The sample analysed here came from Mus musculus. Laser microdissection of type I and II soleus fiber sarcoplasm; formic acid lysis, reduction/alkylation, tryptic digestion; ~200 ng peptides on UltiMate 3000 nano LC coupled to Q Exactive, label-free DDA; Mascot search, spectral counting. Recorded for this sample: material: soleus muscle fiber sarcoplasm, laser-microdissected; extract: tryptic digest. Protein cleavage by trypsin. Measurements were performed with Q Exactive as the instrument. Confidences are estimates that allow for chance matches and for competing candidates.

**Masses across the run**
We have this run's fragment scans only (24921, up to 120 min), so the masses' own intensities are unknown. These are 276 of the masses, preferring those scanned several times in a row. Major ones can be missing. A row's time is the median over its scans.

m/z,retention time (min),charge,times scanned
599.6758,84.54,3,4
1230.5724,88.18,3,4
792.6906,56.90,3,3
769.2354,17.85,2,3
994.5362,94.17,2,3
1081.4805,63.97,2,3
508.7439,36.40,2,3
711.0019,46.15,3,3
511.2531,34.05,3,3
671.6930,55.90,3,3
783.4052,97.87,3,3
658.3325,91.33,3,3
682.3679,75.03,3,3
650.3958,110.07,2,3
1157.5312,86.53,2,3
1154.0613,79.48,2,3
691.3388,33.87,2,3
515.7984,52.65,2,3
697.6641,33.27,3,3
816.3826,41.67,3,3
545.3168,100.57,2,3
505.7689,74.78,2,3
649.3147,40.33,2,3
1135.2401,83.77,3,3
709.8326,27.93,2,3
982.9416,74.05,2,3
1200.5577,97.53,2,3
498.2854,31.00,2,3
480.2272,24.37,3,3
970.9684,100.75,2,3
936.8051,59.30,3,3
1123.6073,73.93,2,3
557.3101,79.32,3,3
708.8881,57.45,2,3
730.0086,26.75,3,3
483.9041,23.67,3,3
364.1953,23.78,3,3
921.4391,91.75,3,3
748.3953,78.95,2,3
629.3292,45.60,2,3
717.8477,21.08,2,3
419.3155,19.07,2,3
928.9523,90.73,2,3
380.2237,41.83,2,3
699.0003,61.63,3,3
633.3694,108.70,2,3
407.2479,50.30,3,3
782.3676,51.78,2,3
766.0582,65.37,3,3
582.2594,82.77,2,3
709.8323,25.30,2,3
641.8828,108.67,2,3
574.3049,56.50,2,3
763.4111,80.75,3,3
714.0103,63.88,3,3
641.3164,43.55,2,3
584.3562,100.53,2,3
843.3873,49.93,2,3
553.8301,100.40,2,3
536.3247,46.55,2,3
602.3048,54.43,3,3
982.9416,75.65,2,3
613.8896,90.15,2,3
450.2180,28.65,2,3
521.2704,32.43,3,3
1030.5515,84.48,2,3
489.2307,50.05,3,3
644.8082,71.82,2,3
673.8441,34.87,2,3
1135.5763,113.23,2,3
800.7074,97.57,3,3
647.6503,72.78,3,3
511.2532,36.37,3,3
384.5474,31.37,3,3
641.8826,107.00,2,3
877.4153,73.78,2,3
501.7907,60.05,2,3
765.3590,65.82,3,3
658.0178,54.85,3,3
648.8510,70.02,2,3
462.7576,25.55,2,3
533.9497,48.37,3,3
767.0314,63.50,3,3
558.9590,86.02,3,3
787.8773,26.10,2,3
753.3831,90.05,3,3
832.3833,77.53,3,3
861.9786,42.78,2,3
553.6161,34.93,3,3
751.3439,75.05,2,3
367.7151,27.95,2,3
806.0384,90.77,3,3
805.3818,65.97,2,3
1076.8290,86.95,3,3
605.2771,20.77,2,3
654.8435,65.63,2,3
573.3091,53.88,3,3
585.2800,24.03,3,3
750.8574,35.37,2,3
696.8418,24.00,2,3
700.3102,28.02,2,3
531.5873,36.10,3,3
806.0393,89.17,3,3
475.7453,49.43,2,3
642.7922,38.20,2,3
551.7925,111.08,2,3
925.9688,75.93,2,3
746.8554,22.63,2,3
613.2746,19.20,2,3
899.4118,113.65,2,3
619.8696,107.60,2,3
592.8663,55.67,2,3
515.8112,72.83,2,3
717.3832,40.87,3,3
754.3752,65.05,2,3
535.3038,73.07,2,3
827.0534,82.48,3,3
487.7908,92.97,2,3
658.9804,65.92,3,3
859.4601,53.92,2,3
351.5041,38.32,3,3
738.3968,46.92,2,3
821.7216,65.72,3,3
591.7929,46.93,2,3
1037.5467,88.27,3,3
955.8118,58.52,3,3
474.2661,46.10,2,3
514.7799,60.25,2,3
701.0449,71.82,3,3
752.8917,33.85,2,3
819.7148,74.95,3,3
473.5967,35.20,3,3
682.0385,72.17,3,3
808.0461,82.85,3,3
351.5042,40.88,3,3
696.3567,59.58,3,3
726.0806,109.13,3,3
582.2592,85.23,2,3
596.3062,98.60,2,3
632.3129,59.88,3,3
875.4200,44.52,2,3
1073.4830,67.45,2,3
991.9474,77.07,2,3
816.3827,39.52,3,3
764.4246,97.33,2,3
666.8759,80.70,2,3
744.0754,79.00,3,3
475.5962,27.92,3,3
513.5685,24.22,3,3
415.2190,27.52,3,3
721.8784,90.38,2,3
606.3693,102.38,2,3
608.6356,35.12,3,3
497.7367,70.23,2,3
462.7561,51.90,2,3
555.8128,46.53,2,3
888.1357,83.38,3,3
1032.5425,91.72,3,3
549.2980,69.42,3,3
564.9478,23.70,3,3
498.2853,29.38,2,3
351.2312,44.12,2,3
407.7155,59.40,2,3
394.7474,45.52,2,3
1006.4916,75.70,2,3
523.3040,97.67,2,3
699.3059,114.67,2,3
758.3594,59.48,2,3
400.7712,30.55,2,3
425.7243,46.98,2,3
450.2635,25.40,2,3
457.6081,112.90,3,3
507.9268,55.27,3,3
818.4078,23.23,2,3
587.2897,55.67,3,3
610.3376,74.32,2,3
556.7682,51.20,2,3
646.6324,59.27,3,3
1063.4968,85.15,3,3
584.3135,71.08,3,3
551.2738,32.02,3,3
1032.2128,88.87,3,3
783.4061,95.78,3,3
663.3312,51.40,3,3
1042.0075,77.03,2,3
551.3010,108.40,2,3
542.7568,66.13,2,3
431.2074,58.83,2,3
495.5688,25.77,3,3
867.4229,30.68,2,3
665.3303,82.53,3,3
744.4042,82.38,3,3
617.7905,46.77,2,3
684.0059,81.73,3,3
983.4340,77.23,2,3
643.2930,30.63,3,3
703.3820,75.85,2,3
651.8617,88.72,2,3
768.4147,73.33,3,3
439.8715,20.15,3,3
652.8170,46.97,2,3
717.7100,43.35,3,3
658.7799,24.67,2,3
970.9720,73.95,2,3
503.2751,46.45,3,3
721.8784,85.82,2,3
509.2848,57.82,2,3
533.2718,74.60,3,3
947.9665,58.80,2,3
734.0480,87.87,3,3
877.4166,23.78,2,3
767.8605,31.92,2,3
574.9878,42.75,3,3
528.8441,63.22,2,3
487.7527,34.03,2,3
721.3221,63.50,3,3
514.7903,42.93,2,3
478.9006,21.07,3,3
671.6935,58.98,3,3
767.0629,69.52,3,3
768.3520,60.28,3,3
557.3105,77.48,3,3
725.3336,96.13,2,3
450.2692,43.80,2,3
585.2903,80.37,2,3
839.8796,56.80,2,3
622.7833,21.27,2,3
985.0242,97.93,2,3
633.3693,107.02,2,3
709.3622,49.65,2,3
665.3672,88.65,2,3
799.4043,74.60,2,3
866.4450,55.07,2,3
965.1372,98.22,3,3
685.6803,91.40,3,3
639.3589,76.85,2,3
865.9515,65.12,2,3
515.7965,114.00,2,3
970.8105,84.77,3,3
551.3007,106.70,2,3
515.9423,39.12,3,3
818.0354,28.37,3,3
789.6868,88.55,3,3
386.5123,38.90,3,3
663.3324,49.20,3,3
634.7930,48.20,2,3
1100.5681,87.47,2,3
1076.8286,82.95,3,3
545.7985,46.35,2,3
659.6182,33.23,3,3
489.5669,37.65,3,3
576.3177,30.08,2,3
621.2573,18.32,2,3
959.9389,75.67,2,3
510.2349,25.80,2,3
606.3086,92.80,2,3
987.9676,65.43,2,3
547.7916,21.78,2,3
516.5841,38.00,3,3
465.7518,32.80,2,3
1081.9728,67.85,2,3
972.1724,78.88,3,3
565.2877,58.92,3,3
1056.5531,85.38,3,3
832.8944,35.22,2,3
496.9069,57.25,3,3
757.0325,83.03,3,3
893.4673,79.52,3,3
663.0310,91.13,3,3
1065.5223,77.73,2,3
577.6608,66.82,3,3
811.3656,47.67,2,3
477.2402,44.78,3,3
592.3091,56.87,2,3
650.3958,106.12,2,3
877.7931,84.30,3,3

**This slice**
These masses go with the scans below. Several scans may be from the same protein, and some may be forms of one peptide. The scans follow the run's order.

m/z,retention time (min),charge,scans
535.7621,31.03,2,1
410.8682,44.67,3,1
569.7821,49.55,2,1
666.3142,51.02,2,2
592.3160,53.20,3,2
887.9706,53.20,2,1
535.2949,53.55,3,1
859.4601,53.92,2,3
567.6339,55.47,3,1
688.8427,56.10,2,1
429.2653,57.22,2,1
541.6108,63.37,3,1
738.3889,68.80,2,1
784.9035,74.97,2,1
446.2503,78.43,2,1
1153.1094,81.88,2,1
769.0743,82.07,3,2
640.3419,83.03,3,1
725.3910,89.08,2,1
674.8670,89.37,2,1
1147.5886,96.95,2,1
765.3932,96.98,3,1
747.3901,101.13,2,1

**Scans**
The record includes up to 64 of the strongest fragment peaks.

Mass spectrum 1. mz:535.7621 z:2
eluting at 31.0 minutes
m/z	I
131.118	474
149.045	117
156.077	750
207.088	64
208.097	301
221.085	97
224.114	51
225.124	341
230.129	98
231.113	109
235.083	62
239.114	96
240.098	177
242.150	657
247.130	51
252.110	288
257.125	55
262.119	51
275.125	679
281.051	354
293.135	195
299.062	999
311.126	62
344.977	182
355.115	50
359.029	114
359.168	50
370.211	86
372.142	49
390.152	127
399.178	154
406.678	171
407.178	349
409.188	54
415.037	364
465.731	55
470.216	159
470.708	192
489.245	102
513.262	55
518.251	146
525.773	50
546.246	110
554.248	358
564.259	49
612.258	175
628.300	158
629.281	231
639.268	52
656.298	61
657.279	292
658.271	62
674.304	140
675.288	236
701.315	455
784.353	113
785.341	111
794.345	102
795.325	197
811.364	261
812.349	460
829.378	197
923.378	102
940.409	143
Leading candidate: LQQFFNHH
How sure: high, 99%
Peak labels: y1 at 156.077, y2-H2O at 275.125, b2 at 242.150, y6-NH3 at 812.349, y5 at 701.315, y4 at 554.248, y3 at 407.178, b2-NH3 at 225.124, y6 at 829.378, y2 at 293.135, y7-NH3 2+ at 470.708, y6-NH3 2+ at 406.678, internal FNH at 399.178, y7-NH3 at 940.409, y3-NH3 at 390.152, internal FFNH at 546.246, b3 at 370.211, internal FFN at 409.188

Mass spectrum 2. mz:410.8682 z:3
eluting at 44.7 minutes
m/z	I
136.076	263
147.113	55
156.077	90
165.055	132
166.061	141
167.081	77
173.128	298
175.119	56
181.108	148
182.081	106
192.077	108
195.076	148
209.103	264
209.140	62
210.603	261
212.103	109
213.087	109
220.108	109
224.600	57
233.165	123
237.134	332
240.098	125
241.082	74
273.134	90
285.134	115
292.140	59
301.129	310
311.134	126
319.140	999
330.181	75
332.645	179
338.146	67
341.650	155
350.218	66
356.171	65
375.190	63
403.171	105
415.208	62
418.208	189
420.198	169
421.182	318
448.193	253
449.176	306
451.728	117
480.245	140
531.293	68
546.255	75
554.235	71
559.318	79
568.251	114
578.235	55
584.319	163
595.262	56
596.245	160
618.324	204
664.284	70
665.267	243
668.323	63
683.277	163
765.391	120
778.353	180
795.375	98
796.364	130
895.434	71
Leading candidate: QEAHFSLVHY
How sure: high, 99%
Peak labels: y2 at 319.140, internal VH at 237.134, y2-H2O at 301.129, b4-NH3 at 449.176, internal AH at 209.103, immonium Y at 136.076, b4-H2O at 448.193, y5 at 618.324, y3 at 418.208, b6-NH3 at 683.277, b5-NH3 at 596.245, b6-H2O 2+ at 341.650, internal AH-CO at 181.108, b7-NH3 at 796.364, b3-H2O at 311.134, b2-H2O at 240.098, y6 at 765.391, y7 2+ at 451.728, internal HF at 285.134, y1 at 182.081, b7-H2O at 795.375, b2-NH3 at 241.082, b8-NH3 at 895.434, y4 at 531.293, internal EAH at 338.146, internal LVH at 350.218, internal AHF at 356.171, internal VH-CO at 209.140, b4-H2O 2+ at 224.600, b5-H2O at 595.262

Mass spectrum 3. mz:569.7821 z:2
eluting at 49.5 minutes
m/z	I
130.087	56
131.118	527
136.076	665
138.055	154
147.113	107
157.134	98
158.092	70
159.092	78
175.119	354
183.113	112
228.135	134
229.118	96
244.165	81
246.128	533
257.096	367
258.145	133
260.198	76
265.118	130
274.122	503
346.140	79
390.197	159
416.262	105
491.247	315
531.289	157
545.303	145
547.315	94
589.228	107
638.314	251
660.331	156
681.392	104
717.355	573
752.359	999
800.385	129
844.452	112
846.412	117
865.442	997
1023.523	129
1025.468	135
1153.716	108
Leading candidate: LC[Carbamidomethyl]INFTNEK
How sure: high, 99%
Peak labels: y6 at 752.359, y7 at 865.442, y4 2+ at 246.128, b2 at 274.122, y4 at 491.247, y5 at 638.314, y3 at 390.197, y8 at 1025.468, internal IN at 228.135, y2-H2O at 258.145, y1 at 147.113, y1-NH3 at 130.087

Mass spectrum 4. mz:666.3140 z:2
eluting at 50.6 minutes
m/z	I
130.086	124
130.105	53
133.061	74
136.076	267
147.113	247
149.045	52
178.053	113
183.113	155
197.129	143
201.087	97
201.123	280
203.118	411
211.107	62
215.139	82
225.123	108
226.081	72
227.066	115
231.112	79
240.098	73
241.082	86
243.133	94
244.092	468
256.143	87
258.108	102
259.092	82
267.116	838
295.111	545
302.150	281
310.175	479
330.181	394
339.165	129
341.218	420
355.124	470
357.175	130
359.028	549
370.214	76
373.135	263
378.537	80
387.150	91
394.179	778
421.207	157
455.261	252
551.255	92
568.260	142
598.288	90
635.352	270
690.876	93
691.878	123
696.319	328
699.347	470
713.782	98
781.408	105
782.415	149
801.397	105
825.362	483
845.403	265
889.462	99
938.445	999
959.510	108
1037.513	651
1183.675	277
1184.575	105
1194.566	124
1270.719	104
Leading candidate: M[Oxidation]FVLEQEEYK
How sure: high, 99%
Peak labels: y7 at 938.445, a2 at 267.116, b3 at 394.179, y8 at 1037.513, b2 at 295.111, y6 at 825.362, y2 at 310.175, b3-CH4SO at 330.181, y5 at 696.319, immonium Y at 136.076, y1 at 147.113, y3-H2O at 421.207, y4 at 568.260, y1-NH3 at 130.086, internal LE-H2O at 225.123, y9 at 1184.575, internal EQ at 258.108, internal LE at 243.133, internal EQE at 387.150, internal EE-H2O at 241.082, internal LE-CO at 215.139, internal EE at 259.092, b2-CH4SO at 231.112, internal EQ-H2O at 240.098

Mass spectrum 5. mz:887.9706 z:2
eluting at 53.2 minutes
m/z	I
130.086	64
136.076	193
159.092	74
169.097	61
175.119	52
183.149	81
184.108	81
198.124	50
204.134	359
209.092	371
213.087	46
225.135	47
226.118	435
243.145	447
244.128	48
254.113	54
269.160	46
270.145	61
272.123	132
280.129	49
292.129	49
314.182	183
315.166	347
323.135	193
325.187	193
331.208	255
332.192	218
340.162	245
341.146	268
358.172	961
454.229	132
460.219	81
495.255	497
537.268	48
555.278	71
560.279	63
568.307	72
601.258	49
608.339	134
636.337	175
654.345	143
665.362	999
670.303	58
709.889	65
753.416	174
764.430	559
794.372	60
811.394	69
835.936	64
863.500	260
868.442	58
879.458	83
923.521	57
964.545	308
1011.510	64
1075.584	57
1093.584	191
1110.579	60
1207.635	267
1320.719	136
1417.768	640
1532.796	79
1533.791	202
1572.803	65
Leading candidate: none found

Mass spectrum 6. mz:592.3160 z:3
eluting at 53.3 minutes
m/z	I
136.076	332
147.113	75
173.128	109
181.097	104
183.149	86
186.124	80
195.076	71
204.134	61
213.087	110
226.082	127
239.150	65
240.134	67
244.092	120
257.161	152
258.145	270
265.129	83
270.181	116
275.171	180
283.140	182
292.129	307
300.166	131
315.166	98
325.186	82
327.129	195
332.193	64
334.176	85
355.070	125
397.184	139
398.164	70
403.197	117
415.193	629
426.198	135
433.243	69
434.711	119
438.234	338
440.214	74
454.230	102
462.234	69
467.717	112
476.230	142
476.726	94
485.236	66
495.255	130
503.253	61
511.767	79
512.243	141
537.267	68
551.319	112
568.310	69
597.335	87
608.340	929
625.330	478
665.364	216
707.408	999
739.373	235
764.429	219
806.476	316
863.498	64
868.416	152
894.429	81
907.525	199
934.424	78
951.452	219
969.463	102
Leading candidate: [Carbamidomethyl]-NKDPLNETVVGLYQK
How sure: medium, 65%
Other contenders: NK[Carbamidomethyl]DPLNETVVGLYQK - very low, 10%
Positional isomers that this scan does not fully resolve.
Peak labels for the first candidate: y6 at 707.408, y5 at 608.340, b3 at 415.193, b5 at 625.330, y3 at 438.234, immonium Y at 136.076, y7 at 806.476, internal YQ at 292.129, y2-NH3 at 258.145, b6 at 739.373, b8-H2O at 951.452, y8 at 907.525, b2-NH3 at 283.140, y2 at 275.171, y2-H2O at 257.161, b7 at 868.416, b8-H2O 2+ at 476.230, b4 at 512.243, b3-H2O at 397.184, b7-NH3 2+ at 426.198, b2 at 300.166, internal NE-H2O at 226.082, internal NE at 244.092, b7 2+ at 434.711, internal VGL at 270.181, y4 at 551.319, internal DP at 213.087, b8 at 969.463, internal PLNE at 454.230, b8-NH3 2+ at 476.726, a5 at 597.335, internal GLY at 334.176, internal PLN at 325.186, y1 at 147.113, internal DPLN at 440.214, b3-NH3 at 398.164, internal GLYQ at 462.234, internal VGLY at 433.243, b8 2+ at 485.236

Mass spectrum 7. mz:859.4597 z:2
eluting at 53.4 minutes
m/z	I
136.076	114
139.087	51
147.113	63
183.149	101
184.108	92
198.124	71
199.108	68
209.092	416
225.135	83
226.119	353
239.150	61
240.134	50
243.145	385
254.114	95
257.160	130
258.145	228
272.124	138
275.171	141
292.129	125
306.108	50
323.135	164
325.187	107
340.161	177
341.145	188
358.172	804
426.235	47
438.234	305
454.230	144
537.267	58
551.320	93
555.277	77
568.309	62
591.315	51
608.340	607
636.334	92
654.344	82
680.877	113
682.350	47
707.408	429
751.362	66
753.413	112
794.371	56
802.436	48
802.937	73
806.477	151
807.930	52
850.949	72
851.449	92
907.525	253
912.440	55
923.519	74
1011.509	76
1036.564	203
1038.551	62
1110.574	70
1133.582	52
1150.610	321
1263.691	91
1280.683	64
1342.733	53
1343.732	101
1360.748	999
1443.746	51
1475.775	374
Leading candidate: NKDPLNETVVGLYQK
How sure: high, 99%
Peak labels: y12 at 1360.748, b3 at 358.172, y5 at 608.340, y6 at 707.408, b2 at 243.145, y13 at 1475.775, b2-NH3 at 226.119, y10 at 1150.610, y3 at 438.234, y8 at 907.525, y2-NH3 at 258.145, y9 at 1036.564, b3-NH3 at 341.145, b3-H2O at 340.161, y7 at 806.477, internal PLNE at 454.230, y2 at 275.171, y2-H2O at 257.160, internal YQ at 292.129, immonium Y at 136.076, y12 2+ at 680.877, internal PLN at 325.187, y12-NH3 at 1343.732, y4 at 551.320, prec-NH3 2+ M+1 at 851.449, y11 at 1263.691, b2-H2O at 225.135, internal PLNETV at 654.344, internal PLNET at 555.277, b9 at 1011.509, y14 2+ M+1 at 802.937, prec-NH3 2+ at 850.949, b10 at 1110.574, b12 at 1280.683, y1 at 147.113, b5 at 568.309, b7-NH3 at 794.371, b8 at 912.440, y12-H2O at 1342.733, y10-NH3 at 1133.582, y5-NH3 at 591.315, b13 at 1443.746, y14 2+ at 802.436, b6 at 682.350

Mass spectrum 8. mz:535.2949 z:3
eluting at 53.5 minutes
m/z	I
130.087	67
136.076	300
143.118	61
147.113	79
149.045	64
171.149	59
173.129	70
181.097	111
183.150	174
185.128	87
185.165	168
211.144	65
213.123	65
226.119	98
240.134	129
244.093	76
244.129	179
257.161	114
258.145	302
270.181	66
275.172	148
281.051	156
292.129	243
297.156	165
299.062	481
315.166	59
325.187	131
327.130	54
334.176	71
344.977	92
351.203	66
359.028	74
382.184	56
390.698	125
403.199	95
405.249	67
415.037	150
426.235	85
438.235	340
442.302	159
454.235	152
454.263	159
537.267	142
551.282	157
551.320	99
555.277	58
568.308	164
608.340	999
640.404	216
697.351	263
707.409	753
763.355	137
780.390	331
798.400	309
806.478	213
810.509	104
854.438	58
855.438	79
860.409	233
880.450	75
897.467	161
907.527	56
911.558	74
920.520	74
Relative to scan 7, this peptide measures about 114.04 Da lighter. Shared peaks include that scan's y1, y2, y3, y4, y5, y6, y7 and y8. Moved by the same mass: that scan's b3 to 244.129 (b2 here), b5 to 454.263 (b4 here), b6 to 568.308 (b5 here), b8 to 798.400 (b7 here), b9 to 897.467 (b8 here).
Leading candidate: KDPLNETVVGLYQK
How sure: high, 99%
Peak labels: y5 at 608.340, y6 at 707.409, y3 at 438.235, b7-H2O at 780.390, b7 at 798.400, y2-NH3 at 258.145, immonium Y at 136.076, b6 at 697.351, internal YQ at 292.129, y7 at 806.478, b2 at 244.129, internal PL-CO at 183.150, b5 at 568.308, b8 at 897.467, b4 at 454.263, b5-NH3 at 551.282, y2 at 275.172, internal PLN at 325.187, b7-H2O 2+ at 390.698, y2-H2O at 257.161, y4 at 551.320, b2-H2O at 226.119, y1 at 147.113, internal NE at 244.093, b8-NH3 at 880.450, internal GLY at 334.176, y1-NH3 at 130.087, internal VGL at 270.181, internal PL at 211.144, internal PLNET at 555.277, y8 at 907.527

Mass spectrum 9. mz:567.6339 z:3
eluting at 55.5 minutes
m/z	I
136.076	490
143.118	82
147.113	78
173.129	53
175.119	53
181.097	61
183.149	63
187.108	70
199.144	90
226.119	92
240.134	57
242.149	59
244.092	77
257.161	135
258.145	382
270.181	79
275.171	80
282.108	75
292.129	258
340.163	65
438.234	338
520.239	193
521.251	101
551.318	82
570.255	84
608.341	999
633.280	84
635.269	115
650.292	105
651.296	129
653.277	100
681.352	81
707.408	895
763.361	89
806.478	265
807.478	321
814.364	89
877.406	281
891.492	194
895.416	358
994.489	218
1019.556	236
Compared with scan 7, the neutral mass is about 17.02 Da lighter. Shared peaks include that scan's y1, y2, y3, y4, y5, y6 and y7. Moved by the same mass: that scan's b8 to 895.416, b9 to 994.489.
Leading candidate: NKDPLN[Ammonia-loss]ETVVGLYQK
How sure: low, 55%
Other contenders: N[Ammonia-loss]KDPLNETVVGLYQK - very low, 10%
Positional isomers that this scan does not fully resolve.
Peak labels for the first candidate: y5 at 608.341, y6 at 707.408, immonium Y at 136.076, y2-NH3 at 258.145, b8 at 895.416, y3 at 438.234, b8-H2O at 877.406, y7 at 806.478, internal YQ at 292.129, b9 at 994.489, y2-H2O at 257.161, b2-NH3 at 226.119, internal VV at 199.144, y4 at 551.318, y2 at 275.171, internal VGL at 270.181, y1 at 147.113, b3-H2O at 340.163

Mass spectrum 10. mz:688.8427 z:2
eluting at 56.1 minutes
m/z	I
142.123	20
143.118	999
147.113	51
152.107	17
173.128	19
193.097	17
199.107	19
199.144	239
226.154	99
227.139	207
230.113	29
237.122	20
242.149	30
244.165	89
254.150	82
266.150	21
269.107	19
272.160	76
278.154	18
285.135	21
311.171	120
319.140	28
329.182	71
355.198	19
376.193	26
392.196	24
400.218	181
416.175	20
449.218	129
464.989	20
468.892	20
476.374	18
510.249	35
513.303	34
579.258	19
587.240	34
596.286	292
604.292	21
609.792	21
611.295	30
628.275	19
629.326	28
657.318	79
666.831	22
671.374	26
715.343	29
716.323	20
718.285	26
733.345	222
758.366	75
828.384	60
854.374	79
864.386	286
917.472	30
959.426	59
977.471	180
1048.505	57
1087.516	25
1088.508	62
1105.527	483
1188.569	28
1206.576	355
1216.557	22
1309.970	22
Leading candidate: [Carbamidomethyl]-LTGAIMHFGNMK
How sure: medium, 80%
Peak labels: a1 at 143.118, y10 at 1105.527, y11 at 1206.576, y5 at 596.286, y7 at 864.386, y6 at 733.345, b4 at 400.218, y8 at 977.471, y4 at 449.218, b3-H2O at 311.171, a2 at 244.165, b2-H2O at 254.150, b2 at 272.160, b3 at 329.182, y10-NH3 at 1088.508, y9 at 1048.505, y1 at 147.113, b5 at 513.303, internal GAI at 242.149, internal TGA at 230.113, internal FGN at 319.140, y11-H2O at 1188.569, y3 at 392.196, internal HF at 285.135, y6-NH3 at 716.323, internal MHF at 416.175, internal MH at 269.107, y5-NH3 at 579.258, y2 at 278.154

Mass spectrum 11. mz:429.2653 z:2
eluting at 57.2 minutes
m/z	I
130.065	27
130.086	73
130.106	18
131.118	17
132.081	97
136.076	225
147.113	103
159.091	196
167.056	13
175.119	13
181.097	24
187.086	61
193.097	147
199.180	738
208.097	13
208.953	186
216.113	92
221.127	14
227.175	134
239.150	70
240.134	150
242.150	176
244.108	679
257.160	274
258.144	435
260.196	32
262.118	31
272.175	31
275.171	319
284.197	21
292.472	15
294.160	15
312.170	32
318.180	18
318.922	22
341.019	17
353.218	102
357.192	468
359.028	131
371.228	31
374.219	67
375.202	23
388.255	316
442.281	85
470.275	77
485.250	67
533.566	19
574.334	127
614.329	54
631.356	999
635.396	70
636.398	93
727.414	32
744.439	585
Leading candidate: ILGWLQK
How sure: high, 99%
Peak labels: y5 at 631.356, a2 at 199.180, internal GW at 244.108, y6 at 744.439, internal LGW at 357.192, y2-NH3 at 258.144, y2 at 275.171, y3 at 388.255, y2-H2O at 257.160, immonium W at 159.091, internal LQ at 242.150, b2 at 227.175, y4 at 574.334, y1 at 147.113, internal GW-CO at 216.113, a4 at 442.281, b4 at 470.275, y1-NH3 at 130.086, internal GWLQ at 485.250, y5-NH3 at 614.329, y6-NH3 at 727.414, y3-NH3 at 371.228, b3 at 284.197

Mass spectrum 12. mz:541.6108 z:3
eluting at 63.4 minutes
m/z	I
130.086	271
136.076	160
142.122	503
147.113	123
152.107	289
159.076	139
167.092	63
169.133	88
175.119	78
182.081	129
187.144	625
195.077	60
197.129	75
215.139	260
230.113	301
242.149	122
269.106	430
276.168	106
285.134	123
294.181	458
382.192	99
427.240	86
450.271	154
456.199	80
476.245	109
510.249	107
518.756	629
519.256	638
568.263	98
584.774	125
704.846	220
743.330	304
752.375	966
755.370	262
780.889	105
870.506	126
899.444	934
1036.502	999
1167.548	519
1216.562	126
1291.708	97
Leading candidate: LTGAIMHFGNMK[Formyl]FK
How sure: fairly high, 90%
Peak labels: y8 at 1036.502, y6 at 752.375, y7 at 899.444, y8 2+ M+1 at 519.256, y8 2+ at 518.756, a2 at 187.144, y9 at 1167.548, y2 at 294.181, internal MH at 269.106, internal TGA at 230.113, y1-NH3 at 130.086, y13 2+ at 755.370, b2 at 215.139, y12 2+ at 704.846, y3 at 450.271, internal TG at 159.076, y1 at 147.113, internal HF at 285.134, internal GAI at 242.149, y2-H2O at 276.168, internal IMH at 382.192, internal HFGN at 456.199, b2-H2O at 197.129

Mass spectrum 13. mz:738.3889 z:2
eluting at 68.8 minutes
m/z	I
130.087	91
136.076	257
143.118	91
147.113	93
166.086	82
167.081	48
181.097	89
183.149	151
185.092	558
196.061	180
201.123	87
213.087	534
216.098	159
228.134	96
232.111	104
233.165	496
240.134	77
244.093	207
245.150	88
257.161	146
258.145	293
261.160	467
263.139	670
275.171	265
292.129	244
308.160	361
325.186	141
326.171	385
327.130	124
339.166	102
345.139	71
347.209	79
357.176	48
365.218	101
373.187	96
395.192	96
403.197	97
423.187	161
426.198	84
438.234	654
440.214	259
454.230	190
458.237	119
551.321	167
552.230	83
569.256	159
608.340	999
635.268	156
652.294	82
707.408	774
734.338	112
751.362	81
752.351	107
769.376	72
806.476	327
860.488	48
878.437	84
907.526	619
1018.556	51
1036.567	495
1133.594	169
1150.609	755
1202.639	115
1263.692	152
Compared with scan 8, this peptide measures about 128.10 Da lighter. The peaks in common include scan 8's y1, y2, y3, y4, y5, y6, y7 and y8. Moved by the same mass: that scan's b4 to 326.171 (b3 here), b5 to 440.214 (b4 here), b6 to 569.256 (b5 here), b8 to 769.376 (b7 here).
Leading candidate: DPLNETVVGLYQK
How sure: high, 99%
Peak labels: y5 at 608.340, y6 at 707.408, y10 at 1150.609, y3 at 438.234, y8 at 907.526, a2 at 185.092, b2 at 213.087, y9 at 1036.567, b3 at 326.171, b3-H2O at 308.160, y7 at 806.476, y2-NH3 at 258.145, y2 at 275.171, b4 at 440.214, immonium Y at 136.076, internal YQ at 292.129, internal NE at 244.093, internal PLNE at 454.230, y4 at 551.321, b4-NH3 at 423.187, b5 at 569.256, internal NE-CO at 216.098, y11 at 1263.692, y2-H2O at 257.161, internal PLN at 325.186, internal NET-H2O at 327.130, b7-NH3 at 752.351, internal LNE-H2O at 339.166, internal LN at 228.134, y1 at 147.113, y1-NH3 at 130.087, internal TV at 201.123, b5-NH3 at 552.230, b6-H2O at 652.294, b7-H2O at 751.362, b7 at 769.376, internal NET at 345.139, y9-H2O at 1018.556, internal LNE at 357.176

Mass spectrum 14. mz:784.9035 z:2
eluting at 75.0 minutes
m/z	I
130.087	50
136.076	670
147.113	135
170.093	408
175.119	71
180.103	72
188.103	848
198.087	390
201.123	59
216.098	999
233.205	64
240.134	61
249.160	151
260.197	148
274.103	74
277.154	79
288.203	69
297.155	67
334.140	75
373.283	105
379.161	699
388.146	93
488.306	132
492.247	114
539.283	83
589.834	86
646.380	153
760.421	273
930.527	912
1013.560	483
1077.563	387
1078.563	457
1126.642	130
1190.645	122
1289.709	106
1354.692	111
Leading candidate: [Carbamidomethyl]-SAYLM[Oxidation]GLNSADLLK
How sure: medium, 75%
Peak labels: b2 at 216.098, y9 at 930.527, a2 at 188.103, b3 at 379.161, immonium Y at 136.076, y10-CH4SO at 1013.560, y10 M+1 at 1078.563, b2-H2O at 198.087, y10 at 1077.563, y7 at 760.421, y6 at 646.380, internal YL-CO at 249.160, y2 at 260.197, y1 at 147.113, y4 at 488.306, y11-CH4SO at 1126.642, y11 at 1190.645, b4 at 492.247, y12-CH4SO at 1289.709, y3 at 373.283, internal NSAD at 388.146, y10 2+ at 539.283, internal YL at 277.154, internal SAD at 274.103, y1-NH3 at 130.087

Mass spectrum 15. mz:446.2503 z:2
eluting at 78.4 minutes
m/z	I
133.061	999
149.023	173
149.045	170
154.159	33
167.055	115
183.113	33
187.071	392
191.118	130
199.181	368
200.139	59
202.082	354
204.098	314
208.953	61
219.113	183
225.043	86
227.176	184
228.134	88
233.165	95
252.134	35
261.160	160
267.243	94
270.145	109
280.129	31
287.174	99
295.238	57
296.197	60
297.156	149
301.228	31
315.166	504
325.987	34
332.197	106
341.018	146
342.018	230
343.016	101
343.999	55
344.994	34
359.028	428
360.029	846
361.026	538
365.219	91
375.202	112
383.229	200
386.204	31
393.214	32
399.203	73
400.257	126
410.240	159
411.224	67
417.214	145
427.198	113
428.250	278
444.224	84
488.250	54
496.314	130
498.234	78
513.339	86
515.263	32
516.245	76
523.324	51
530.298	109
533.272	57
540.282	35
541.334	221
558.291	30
Leading candidate: LLSNLFAN
How sure: high, 98%
Peak labels: y1 at 133.061, internal LSN at 315.166, y2-NH3 at 187.071, a2 at 199.181, y2 at 204.098, b4 at 428.250, b5 at 541.334, b2 at 227.176, b4-H2O at 410.240, internal LSN-H2O at 297.156, a4 at 400.257, internal NLF at 375.202, internal LFA at 332.197, a5 at 513.339, b4-NH3 at 411.224, b3-H2O at 296.197, b5-H2O at 523.324

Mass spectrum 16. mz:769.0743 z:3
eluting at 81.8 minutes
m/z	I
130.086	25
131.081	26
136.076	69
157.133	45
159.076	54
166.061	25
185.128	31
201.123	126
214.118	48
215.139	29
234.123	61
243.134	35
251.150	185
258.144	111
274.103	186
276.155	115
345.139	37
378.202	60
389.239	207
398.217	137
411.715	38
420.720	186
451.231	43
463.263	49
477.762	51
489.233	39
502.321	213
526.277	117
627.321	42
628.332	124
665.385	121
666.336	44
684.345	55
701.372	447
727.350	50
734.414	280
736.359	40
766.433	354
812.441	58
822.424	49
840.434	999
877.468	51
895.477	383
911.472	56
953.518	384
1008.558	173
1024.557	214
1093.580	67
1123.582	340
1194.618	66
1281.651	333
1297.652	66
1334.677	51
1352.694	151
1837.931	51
Leading candidate: IHFGATGK[Formyl]LASADIETYLLEK
How sure: fairly high, 90%
Peak labels: b8 at 840.434, b9 at 953.518, y7 at 895.477, y6 at 766.433, y9 at 1123.582, y11 at 1281.651, b10 at 1024.557, y4 at 502.321, y3 at 389.239, internal SAD at 274.103, b8 2+ at 420.720, b2 at 251.150, y8 at 1008.558, y12 at 1352.694, b3 at 398.217, y5 at 665.385, b5 at 526.277, y2 at 276.155, y2-H2O at 258.144, immonium Y at 136.076, b11-H2O at 1093.580, y10 at 1194.618, b13 at 1297.652, internal TYL at 378.202, a8 at 812.441, b7 at 684.345, internal TG at 159.076, y7-H2O at 877.468, y12-H2O at 1334.677, b8-H2O at 822.424, internal GK[Formyl] at 214.118, internal LA-CO at 157.133, b7-H2O at 666.336, b6 at 627.321, b8-H2O 2+ at 411.715, internal ASAD at 345.139, internal IE at 243.134, internal LA at 185.128, internal IE-CO at 215.139, internal TG-CO at 131.081, y1-NH3 at 130.086

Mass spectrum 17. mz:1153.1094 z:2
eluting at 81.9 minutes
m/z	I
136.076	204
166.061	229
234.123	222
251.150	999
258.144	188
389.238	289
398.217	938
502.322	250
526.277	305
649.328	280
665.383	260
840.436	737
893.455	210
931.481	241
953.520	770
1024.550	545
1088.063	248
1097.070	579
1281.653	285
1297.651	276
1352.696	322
Same neutral mass as scan 16, in a different charge state and at about the same time. Recurring here: scan 16's b9, b10, b13, y3, y4, y5, y11 and y12.
Leading candidate: IHFGATGK[Formyl]LASADIETYLLEK
How sure: fairly high, 90%
Peak labels: b2 at 251.150, b3 at 398.217, b9 at 953.520, b8 at 840.436, b10 at 1024.550, y12 at 1352.696, b5 at 526.277, y3 at 389.238, y11 at 1281.653, b13 2+ at 649.328, b13 at 1297.651, y5 at 665.383, y4 at 502.322, immonium Y at 136.076, y2-H2O at 258.144

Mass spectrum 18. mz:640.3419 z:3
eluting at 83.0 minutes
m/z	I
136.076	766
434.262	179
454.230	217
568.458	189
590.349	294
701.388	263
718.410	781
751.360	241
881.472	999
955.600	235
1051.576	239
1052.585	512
Leading candidate: DPLNETVVGLYQK[Formyl]SSLK
How sure: low, 40%
Peak labels: y7 at 881.472, y6 at 718.410, immonium Y at 136.076, y5 at 590.349, y6-NH3 at 701.388, b7-H2O at 751.360, y9 at 1051.576, internal PLNE at 454.230, y4 at 434.262

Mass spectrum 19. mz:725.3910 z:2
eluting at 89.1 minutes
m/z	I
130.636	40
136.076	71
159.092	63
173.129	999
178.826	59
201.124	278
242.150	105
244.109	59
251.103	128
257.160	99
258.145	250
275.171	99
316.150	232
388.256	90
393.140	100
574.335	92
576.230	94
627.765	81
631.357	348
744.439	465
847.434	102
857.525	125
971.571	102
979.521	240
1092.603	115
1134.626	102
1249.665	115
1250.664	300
Against scan 11, the neutral mass is about 592.25 Da heavier. The peaks in common include scan 11's y2, y3, y4, y5 and y6.
Leading candidate: TVDYNILGWLQK
How sure: high, 99%
Peak labels: a2 at 173.129, y6 at 744.439, y5 at 631.357, b2 at 201.124, y2-NH3 at 258.145, b3 at 316.150, y7 at 857.525, y10 at 1249.665, internal LQ at 242.150, y9 at 1134.626, y8 at 971.571, internal DYN at 393.140, y2-H2O at 257.160, y2 at 275.171, b5-NH3 at 576.230, y4 at 574.335, y3 at 388.256, immonium Y at 136.076, immonium W at 159.092, internal GW at 244.109

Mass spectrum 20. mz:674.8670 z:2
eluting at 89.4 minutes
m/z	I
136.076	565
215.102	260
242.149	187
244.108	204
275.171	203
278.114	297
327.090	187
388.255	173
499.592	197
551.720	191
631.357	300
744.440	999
Relative to scan 19, the neutral mass is about 101.05 Da lighter. Shared peaks include scan 19's y2, y3, y5 and y6. Shifted by that mass: that scan's b3 to 215.102 (b2 here).
Leading candidate: VDYNILGWLQK
How sure: high, 99%
Peak labels: y6 at 744.440, immonium Y at 136.076, y5 at 631.357, internal YN at 278.114, b2 at 215.102, internal GW at 244.108, y2 at 275.171, internal LQ at 242.149, y3 at 388.255

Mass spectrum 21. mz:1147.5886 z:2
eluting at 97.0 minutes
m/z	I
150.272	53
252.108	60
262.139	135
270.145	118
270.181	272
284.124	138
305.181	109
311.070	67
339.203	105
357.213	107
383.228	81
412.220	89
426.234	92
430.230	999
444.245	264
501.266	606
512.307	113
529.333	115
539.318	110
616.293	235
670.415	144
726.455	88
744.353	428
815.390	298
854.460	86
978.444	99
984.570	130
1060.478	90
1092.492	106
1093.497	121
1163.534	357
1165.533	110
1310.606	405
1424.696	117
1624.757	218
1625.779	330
Leading candidate: SSLK[Formyl]LLSNLFANYAGADAPADK
How sure: fairly high, 90%
Peak labels: y4 at 430.230, y5 at 501.266, y8 at 744.353, y13 at 1310.606, y12 at 1163.534, y9 at 815.390, internal LK[Formyl] at 270.181, b4 at 444.245, y6 at 616.293, y16 at 1624.757, b6 at 670.415, internal DAP at 284.124, y2 at 262.139, b9 at 984.570, y11 M+1 at 1093.497, b3-H2O at 270.145, b5-H2O at 539.318, internal SLK[Formyl] at 357.213, y11 at 1092.492, internal SLK[Formyl]-H2O at 339.203, y10 at 978.444, b4-H2O at 426.234, y4-H2O at 412.220, b8-NH3 at 854.460

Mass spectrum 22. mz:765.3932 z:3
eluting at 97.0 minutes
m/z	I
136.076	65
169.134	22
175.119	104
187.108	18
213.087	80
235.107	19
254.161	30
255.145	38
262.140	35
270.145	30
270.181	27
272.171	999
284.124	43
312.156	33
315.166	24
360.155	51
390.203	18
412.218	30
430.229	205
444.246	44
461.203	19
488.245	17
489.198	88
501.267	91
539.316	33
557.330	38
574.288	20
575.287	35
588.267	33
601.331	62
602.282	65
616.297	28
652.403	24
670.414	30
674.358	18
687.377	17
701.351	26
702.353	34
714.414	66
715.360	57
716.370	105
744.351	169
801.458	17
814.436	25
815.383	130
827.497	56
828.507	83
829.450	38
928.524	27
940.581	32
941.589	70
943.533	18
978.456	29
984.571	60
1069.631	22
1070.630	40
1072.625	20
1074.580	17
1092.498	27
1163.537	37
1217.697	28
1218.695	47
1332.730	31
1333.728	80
Same neutral mass as scan 21, at another charge and at about the same time. The peaks in common include that scan's y4, y5, y6, y8, y9, y10, y11 and y12.
Leading candidate: SSLK[Formyl]LLSNLFANYAGADAPADK
How sure: fairly high, 85%
Peak labels: y4 at 430.229, y8 at 744.351, y9 at 815.383, y5 at 501.267, immonium Y at 136.076, b9 at 984.571, b4 at 444.246, internal DAP at 284.124, b5 at 557.330, y12 at 1163.537, y2 at 262.140, b5-H2O at 539.316, y4-H2O at 412.218, b3-H2O at 270.145, b6 at 670.414, y10 at 978.456, y6 at 616.297, y11 at 1092.498, y3-H2O at 315.166, b6-H2O at 652.403

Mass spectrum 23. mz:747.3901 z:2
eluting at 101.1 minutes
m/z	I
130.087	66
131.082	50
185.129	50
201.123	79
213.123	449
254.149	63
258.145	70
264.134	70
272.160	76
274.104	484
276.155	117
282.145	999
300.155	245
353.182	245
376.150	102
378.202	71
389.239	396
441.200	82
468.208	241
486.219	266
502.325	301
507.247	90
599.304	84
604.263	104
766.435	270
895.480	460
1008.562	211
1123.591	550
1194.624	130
Compared with scan 16, this peptide measures about 811.44 Da lighter. The peaks in common include scan 16's y2, y3, y4, y6, y7, y8, y9 and y10. Moved by the same mass: that scan's b10 to 213.123 (b2 here), b13 to 486.219 (b5 here).
Leading candidate: [Formyl]-LASADIETYLLEK
How sure: fairly high, 85%
Peak labels: b3-H2O at 282.145, y9 at 1123.591, internal SAD at 274.104, y7 at 895.480, b2 at 213.123, y3 at 389.239, y4 at 502.325, y6 at 766.435, b5 at 486.219, b3 at 300.155, b4-H2O at 353.182, b5-H2O at 468.208, y8 at 1008.562, y10 at 1194.624, y2 at 276.155, internal IETY at 507.247, b6 at 599.304, a3 at 272.160, internal TYL at 378.202, y2-H2O at 258.145, y1-NH3 at 130.087, a2 at 185.129

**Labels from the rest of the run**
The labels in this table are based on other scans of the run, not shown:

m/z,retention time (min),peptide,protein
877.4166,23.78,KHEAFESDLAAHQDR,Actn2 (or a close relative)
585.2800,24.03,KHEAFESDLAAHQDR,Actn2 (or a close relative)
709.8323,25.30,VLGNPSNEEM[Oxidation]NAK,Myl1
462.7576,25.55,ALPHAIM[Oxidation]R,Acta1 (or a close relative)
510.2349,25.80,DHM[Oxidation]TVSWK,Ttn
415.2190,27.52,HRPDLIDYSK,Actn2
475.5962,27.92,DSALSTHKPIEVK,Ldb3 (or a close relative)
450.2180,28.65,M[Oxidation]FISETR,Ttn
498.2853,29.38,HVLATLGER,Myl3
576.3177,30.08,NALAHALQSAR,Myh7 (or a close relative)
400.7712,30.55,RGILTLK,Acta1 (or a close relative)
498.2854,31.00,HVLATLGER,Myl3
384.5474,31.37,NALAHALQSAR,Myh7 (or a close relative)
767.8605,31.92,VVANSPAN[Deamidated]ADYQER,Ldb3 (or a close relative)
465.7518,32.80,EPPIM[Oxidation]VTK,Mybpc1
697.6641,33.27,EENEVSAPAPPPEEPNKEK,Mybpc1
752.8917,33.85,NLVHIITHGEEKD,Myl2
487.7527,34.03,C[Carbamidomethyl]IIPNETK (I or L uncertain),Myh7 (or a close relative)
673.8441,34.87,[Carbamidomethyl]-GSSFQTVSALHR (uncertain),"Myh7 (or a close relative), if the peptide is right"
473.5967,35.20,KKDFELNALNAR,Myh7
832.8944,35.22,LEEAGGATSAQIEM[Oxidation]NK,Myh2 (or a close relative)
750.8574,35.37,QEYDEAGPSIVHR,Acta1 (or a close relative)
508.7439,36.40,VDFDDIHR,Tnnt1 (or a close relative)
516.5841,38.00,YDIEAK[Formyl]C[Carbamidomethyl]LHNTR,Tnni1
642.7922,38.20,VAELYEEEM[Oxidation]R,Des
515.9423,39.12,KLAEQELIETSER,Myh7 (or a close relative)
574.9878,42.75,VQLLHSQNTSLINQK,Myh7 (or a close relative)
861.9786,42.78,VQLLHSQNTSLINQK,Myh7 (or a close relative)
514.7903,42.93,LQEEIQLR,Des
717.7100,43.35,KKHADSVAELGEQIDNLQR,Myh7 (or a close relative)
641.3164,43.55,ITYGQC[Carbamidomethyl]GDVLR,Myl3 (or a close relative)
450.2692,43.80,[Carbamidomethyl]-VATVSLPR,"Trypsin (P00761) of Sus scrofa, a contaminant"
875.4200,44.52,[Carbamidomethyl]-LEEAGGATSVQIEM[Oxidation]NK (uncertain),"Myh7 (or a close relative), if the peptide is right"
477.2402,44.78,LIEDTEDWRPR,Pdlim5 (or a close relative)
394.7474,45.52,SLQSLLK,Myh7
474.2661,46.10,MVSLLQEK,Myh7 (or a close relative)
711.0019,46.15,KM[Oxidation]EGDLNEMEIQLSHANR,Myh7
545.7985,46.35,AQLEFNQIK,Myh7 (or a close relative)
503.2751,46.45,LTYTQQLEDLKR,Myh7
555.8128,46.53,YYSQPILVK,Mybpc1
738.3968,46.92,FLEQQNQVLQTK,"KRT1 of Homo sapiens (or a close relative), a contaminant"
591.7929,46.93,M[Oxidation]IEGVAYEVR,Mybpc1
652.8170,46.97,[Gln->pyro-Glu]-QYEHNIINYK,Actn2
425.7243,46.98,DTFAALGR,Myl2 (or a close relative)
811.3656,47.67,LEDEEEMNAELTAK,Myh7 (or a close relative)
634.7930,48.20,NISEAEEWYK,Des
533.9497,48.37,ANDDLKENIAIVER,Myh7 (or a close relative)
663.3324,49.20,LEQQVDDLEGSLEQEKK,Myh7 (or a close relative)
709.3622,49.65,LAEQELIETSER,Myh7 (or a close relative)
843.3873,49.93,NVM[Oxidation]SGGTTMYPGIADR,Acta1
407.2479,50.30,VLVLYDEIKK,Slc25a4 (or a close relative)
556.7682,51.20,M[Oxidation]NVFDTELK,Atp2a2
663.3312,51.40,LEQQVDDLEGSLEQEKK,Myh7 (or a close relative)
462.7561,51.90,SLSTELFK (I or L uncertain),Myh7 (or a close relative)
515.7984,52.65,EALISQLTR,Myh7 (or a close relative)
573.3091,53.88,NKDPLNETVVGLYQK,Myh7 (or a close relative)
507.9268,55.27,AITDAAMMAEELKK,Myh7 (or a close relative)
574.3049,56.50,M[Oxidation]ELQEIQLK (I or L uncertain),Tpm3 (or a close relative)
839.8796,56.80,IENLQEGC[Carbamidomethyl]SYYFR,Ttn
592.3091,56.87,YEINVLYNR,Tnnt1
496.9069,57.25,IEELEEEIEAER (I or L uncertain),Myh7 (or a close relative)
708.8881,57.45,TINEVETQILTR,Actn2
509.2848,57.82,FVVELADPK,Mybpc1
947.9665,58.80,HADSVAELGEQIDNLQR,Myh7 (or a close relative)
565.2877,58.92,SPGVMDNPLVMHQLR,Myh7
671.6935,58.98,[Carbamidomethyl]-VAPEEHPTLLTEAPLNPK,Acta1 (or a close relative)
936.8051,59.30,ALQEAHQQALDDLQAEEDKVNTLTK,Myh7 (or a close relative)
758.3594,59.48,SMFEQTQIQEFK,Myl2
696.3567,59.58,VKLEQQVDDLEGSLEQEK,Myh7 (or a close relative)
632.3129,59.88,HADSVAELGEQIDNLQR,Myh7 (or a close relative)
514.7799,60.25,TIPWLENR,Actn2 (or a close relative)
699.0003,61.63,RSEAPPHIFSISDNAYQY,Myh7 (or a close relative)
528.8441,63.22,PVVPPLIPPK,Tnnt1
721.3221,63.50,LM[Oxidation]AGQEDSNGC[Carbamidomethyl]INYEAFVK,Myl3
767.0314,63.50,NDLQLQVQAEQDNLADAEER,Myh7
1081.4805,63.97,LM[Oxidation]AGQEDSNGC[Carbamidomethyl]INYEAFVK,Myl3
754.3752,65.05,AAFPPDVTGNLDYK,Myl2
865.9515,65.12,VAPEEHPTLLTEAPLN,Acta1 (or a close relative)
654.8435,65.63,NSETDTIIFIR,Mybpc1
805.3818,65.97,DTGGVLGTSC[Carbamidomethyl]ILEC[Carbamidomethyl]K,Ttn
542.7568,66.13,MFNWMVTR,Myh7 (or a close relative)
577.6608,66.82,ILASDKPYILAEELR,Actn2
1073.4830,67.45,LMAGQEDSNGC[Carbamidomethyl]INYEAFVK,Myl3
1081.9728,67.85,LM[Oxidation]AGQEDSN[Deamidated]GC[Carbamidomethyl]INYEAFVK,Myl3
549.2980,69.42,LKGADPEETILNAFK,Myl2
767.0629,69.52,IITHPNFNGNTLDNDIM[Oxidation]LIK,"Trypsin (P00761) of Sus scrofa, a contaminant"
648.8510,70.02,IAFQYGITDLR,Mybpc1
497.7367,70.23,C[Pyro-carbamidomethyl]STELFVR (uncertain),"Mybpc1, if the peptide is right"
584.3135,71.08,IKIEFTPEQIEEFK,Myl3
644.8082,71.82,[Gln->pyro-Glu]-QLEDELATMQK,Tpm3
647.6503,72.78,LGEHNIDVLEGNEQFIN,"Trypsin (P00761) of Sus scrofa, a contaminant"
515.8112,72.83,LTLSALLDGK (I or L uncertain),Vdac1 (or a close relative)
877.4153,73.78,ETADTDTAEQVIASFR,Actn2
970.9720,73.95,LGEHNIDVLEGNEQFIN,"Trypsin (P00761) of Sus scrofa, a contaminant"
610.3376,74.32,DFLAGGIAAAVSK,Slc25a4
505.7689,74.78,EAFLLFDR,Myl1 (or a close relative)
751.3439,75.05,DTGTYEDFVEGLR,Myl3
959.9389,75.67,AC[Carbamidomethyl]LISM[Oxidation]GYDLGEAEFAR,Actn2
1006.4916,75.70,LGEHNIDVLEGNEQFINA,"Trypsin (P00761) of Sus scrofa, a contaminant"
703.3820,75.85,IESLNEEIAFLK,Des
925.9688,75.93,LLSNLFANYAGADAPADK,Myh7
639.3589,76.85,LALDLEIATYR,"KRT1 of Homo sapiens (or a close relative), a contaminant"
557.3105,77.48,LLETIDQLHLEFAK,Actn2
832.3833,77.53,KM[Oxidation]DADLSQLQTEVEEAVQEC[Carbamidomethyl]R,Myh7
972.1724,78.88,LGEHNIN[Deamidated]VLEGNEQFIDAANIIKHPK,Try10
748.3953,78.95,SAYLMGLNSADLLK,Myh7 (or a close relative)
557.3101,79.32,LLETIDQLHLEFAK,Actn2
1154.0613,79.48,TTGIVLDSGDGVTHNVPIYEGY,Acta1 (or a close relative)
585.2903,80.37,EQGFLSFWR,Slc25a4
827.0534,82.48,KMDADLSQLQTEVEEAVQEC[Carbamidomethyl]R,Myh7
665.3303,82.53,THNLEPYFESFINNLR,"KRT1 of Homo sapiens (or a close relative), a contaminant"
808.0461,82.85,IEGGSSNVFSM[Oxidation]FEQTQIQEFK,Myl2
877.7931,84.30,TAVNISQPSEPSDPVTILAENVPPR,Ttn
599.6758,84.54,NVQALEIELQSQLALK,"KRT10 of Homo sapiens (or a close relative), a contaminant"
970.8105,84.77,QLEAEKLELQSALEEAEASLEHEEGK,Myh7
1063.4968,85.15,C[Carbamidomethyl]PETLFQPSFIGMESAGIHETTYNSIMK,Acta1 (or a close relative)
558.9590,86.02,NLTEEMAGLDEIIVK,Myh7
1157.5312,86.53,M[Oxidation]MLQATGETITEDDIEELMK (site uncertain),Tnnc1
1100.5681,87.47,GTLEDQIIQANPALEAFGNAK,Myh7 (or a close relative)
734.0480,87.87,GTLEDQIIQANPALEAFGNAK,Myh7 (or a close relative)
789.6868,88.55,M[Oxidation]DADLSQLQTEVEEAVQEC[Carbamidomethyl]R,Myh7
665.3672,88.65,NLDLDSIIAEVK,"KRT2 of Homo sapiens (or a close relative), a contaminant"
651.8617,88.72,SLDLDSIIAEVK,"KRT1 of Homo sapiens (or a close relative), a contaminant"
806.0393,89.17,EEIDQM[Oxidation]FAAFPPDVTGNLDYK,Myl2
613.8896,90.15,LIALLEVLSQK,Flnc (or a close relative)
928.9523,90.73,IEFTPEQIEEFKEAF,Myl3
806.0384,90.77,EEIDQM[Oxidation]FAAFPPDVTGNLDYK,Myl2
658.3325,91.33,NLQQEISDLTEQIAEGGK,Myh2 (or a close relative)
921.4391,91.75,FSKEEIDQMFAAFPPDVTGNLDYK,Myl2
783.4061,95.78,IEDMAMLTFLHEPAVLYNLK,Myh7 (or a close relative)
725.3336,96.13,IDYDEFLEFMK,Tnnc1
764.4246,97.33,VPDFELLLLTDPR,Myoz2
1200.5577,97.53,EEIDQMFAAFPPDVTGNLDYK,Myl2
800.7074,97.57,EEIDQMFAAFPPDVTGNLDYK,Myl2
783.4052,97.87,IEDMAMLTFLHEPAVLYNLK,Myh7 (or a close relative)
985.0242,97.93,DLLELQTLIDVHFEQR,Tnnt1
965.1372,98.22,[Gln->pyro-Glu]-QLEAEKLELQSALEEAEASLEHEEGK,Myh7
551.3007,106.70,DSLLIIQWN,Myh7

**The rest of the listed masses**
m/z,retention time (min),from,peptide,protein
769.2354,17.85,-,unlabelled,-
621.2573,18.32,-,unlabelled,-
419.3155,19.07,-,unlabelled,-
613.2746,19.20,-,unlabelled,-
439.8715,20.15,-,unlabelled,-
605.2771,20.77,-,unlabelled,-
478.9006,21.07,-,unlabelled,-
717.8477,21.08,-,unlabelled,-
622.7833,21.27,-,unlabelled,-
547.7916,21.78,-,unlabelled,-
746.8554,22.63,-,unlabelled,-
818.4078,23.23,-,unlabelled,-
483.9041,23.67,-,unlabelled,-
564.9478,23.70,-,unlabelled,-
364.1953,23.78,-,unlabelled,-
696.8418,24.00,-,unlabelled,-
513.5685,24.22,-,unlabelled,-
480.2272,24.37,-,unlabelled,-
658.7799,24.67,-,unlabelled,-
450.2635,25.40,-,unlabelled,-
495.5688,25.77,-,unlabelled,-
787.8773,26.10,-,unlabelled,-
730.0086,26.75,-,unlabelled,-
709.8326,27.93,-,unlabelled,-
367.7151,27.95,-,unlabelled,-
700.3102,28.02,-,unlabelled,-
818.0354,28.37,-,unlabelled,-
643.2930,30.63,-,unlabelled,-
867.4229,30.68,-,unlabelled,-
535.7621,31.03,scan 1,LQQFFNHH,Myh7 (or a close relative)
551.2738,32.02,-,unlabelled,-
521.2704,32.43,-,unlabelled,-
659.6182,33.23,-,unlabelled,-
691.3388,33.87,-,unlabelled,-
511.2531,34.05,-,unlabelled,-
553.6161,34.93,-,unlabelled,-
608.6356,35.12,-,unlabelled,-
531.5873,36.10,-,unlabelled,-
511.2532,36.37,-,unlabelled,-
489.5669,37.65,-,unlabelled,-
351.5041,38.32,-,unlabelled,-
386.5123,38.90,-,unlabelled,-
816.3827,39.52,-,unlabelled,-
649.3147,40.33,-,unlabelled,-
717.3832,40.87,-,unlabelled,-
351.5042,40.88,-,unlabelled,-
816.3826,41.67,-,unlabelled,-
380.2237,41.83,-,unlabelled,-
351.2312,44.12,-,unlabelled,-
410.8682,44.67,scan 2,QEAHFSLVHY,Myh7 (or a close relative)
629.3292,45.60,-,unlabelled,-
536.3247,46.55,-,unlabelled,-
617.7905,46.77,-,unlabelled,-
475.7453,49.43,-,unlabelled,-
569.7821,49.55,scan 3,LC[Carbamidomethyl]INFTNEK,Myh7 (or a close relative)
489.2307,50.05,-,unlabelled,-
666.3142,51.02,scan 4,M[Oxidation]FVLEQEEYK,Myh7 (or a close relative)
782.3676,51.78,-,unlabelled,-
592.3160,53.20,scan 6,[Carbamidomethyl]-NKDPLNETVVGLYQK (uncertain),"Myh7 (or a close relative), if the peptide is right"
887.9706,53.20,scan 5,unlabelled,-
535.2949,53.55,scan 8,KDPLNETVVGLYQK,Myh7 (or a close relative)
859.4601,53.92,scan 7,NKDPLNETVVGLYQK,Myh7 (or a close relative)
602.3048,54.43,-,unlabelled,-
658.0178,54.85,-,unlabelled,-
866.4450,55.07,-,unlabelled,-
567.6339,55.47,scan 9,NKDPLN[Ammonia-loss]ETVVGLYQK (uncertain),"Myh7 (or a close relative), if the peptide is right"
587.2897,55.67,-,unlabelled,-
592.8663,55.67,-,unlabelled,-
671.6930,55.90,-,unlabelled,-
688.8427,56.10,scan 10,[Carbamidomethyl]-LTGAIMHFGNMK (uncertain),"Myh7, if the peptide is right"
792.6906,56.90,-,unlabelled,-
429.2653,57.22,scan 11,ILGWLQK,Myh7
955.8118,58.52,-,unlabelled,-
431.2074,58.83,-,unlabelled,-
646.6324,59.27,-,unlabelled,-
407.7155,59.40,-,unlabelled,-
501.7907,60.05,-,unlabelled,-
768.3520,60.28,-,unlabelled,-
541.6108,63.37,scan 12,LTGAIMHFGNMK[Formyl]FK,Myh7
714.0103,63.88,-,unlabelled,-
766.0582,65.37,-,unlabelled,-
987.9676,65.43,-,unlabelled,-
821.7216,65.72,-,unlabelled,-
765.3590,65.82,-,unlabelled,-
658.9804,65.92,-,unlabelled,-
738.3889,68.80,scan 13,DPLNETVVGLYQK,Myh7 (or a close relative)
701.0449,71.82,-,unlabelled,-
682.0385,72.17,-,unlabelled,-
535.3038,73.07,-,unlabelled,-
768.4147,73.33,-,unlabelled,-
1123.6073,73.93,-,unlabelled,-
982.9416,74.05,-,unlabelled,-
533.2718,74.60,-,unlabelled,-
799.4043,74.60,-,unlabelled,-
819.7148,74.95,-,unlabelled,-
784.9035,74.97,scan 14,[Carbamidomethyl]-SAYLM[Oxidation]GLNSADLLK (uncertain),"Myh7 (or a close relative), if the peptide is right"
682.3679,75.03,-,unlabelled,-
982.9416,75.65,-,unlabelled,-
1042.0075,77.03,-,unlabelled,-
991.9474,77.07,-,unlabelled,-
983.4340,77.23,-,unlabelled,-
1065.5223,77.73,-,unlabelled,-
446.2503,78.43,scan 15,LLSNLFAN,Myh7
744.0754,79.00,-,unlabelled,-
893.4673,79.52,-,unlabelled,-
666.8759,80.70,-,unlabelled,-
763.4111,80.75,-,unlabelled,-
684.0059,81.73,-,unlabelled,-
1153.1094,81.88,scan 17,IHFGATGK[Formyl]LASADIETYLLEK,Myh7 (or a close relative)
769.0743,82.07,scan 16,IHFGATGK[Formyl]LASADIETYLLEK,Myh7 (or a close relative)
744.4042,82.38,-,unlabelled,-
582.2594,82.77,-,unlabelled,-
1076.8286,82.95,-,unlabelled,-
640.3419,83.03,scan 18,DPLNETVVGLYQK[Formyl]SSLK (only a guess),"Myh7 (or a close relative), if the peptide is right"
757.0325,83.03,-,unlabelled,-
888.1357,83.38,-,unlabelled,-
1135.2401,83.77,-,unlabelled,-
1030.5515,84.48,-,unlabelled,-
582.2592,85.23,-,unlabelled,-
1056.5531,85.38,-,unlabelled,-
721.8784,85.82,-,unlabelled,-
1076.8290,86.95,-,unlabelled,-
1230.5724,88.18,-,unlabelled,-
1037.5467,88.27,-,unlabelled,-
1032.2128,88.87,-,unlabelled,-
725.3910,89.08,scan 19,TVDYNILGWLQK,Myh7
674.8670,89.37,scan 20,VDYNILGWLQK,Myh7
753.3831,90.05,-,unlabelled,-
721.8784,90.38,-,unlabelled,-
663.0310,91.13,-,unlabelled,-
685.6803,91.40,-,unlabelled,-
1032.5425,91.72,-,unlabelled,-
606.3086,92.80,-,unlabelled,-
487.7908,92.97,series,"probably an ethoxylated polymer, in a series 44.026 Da apart in neutral mass",-
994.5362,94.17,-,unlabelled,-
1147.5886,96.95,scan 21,SSLK[Formyl]LLSNLFANYAGADAPADK,Myh7
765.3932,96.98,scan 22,SSLK[Formyl]LLSNLFANYAGADAPADK,Myh7
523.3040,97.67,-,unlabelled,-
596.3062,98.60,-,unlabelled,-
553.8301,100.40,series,"probably an ethoxylated polymer, in a series 44.026 Da apart in neutral mass",-
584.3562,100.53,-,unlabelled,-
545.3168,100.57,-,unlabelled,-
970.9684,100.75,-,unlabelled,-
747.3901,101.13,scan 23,[Formyl]-LASADIETYLLEK,Myh7 (or a close relative)
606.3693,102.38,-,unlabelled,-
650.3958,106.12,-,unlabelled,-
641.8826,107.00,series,"probably an ethoxylated polymer, in a series 44.026 Da apart in neutral mass",-
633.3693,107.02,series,"probably an ethoxylated polymer, in a series 44.026 Da apart in neutral mass",-
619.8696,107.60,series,"probably an ethoxylated polymer, in a series 44.026 Da apart in neutral mass",-
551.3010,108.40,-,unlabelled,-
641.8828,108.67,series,"probably an ethoxylated polymer, in a series 44.026 Da apart in neutral mass",-
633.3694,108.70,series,"probably an ethoxylated polymer, in a series 44.026 Da apart in neutral mass",-
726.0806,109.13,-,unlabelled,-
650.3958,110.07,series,"probably an ethoxylated polymer, in a series 44.026 Da apart in neutral mass",-
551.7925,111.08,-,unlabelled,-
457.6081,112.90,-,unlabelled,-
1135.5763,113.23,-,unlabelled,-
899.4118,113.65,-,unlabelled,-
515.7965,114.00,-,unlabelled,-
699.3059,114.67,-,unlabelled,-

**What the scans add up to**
- Scans 1, 2, 3, 4, 7, 8, 11, 12, 13, 15, 16, 17, 19, 20, 21, 22 and 23: 15 peptides of Myosin-7 (Myh7, Q91Z83). These scans cover residues 250-270, 352-365, 476-502, 573-582 and 585-633 of its 1935 residues. 9 of the peptides could also come from a close relative. Scans 6, 9, 10, 14 and 18 may belong here too.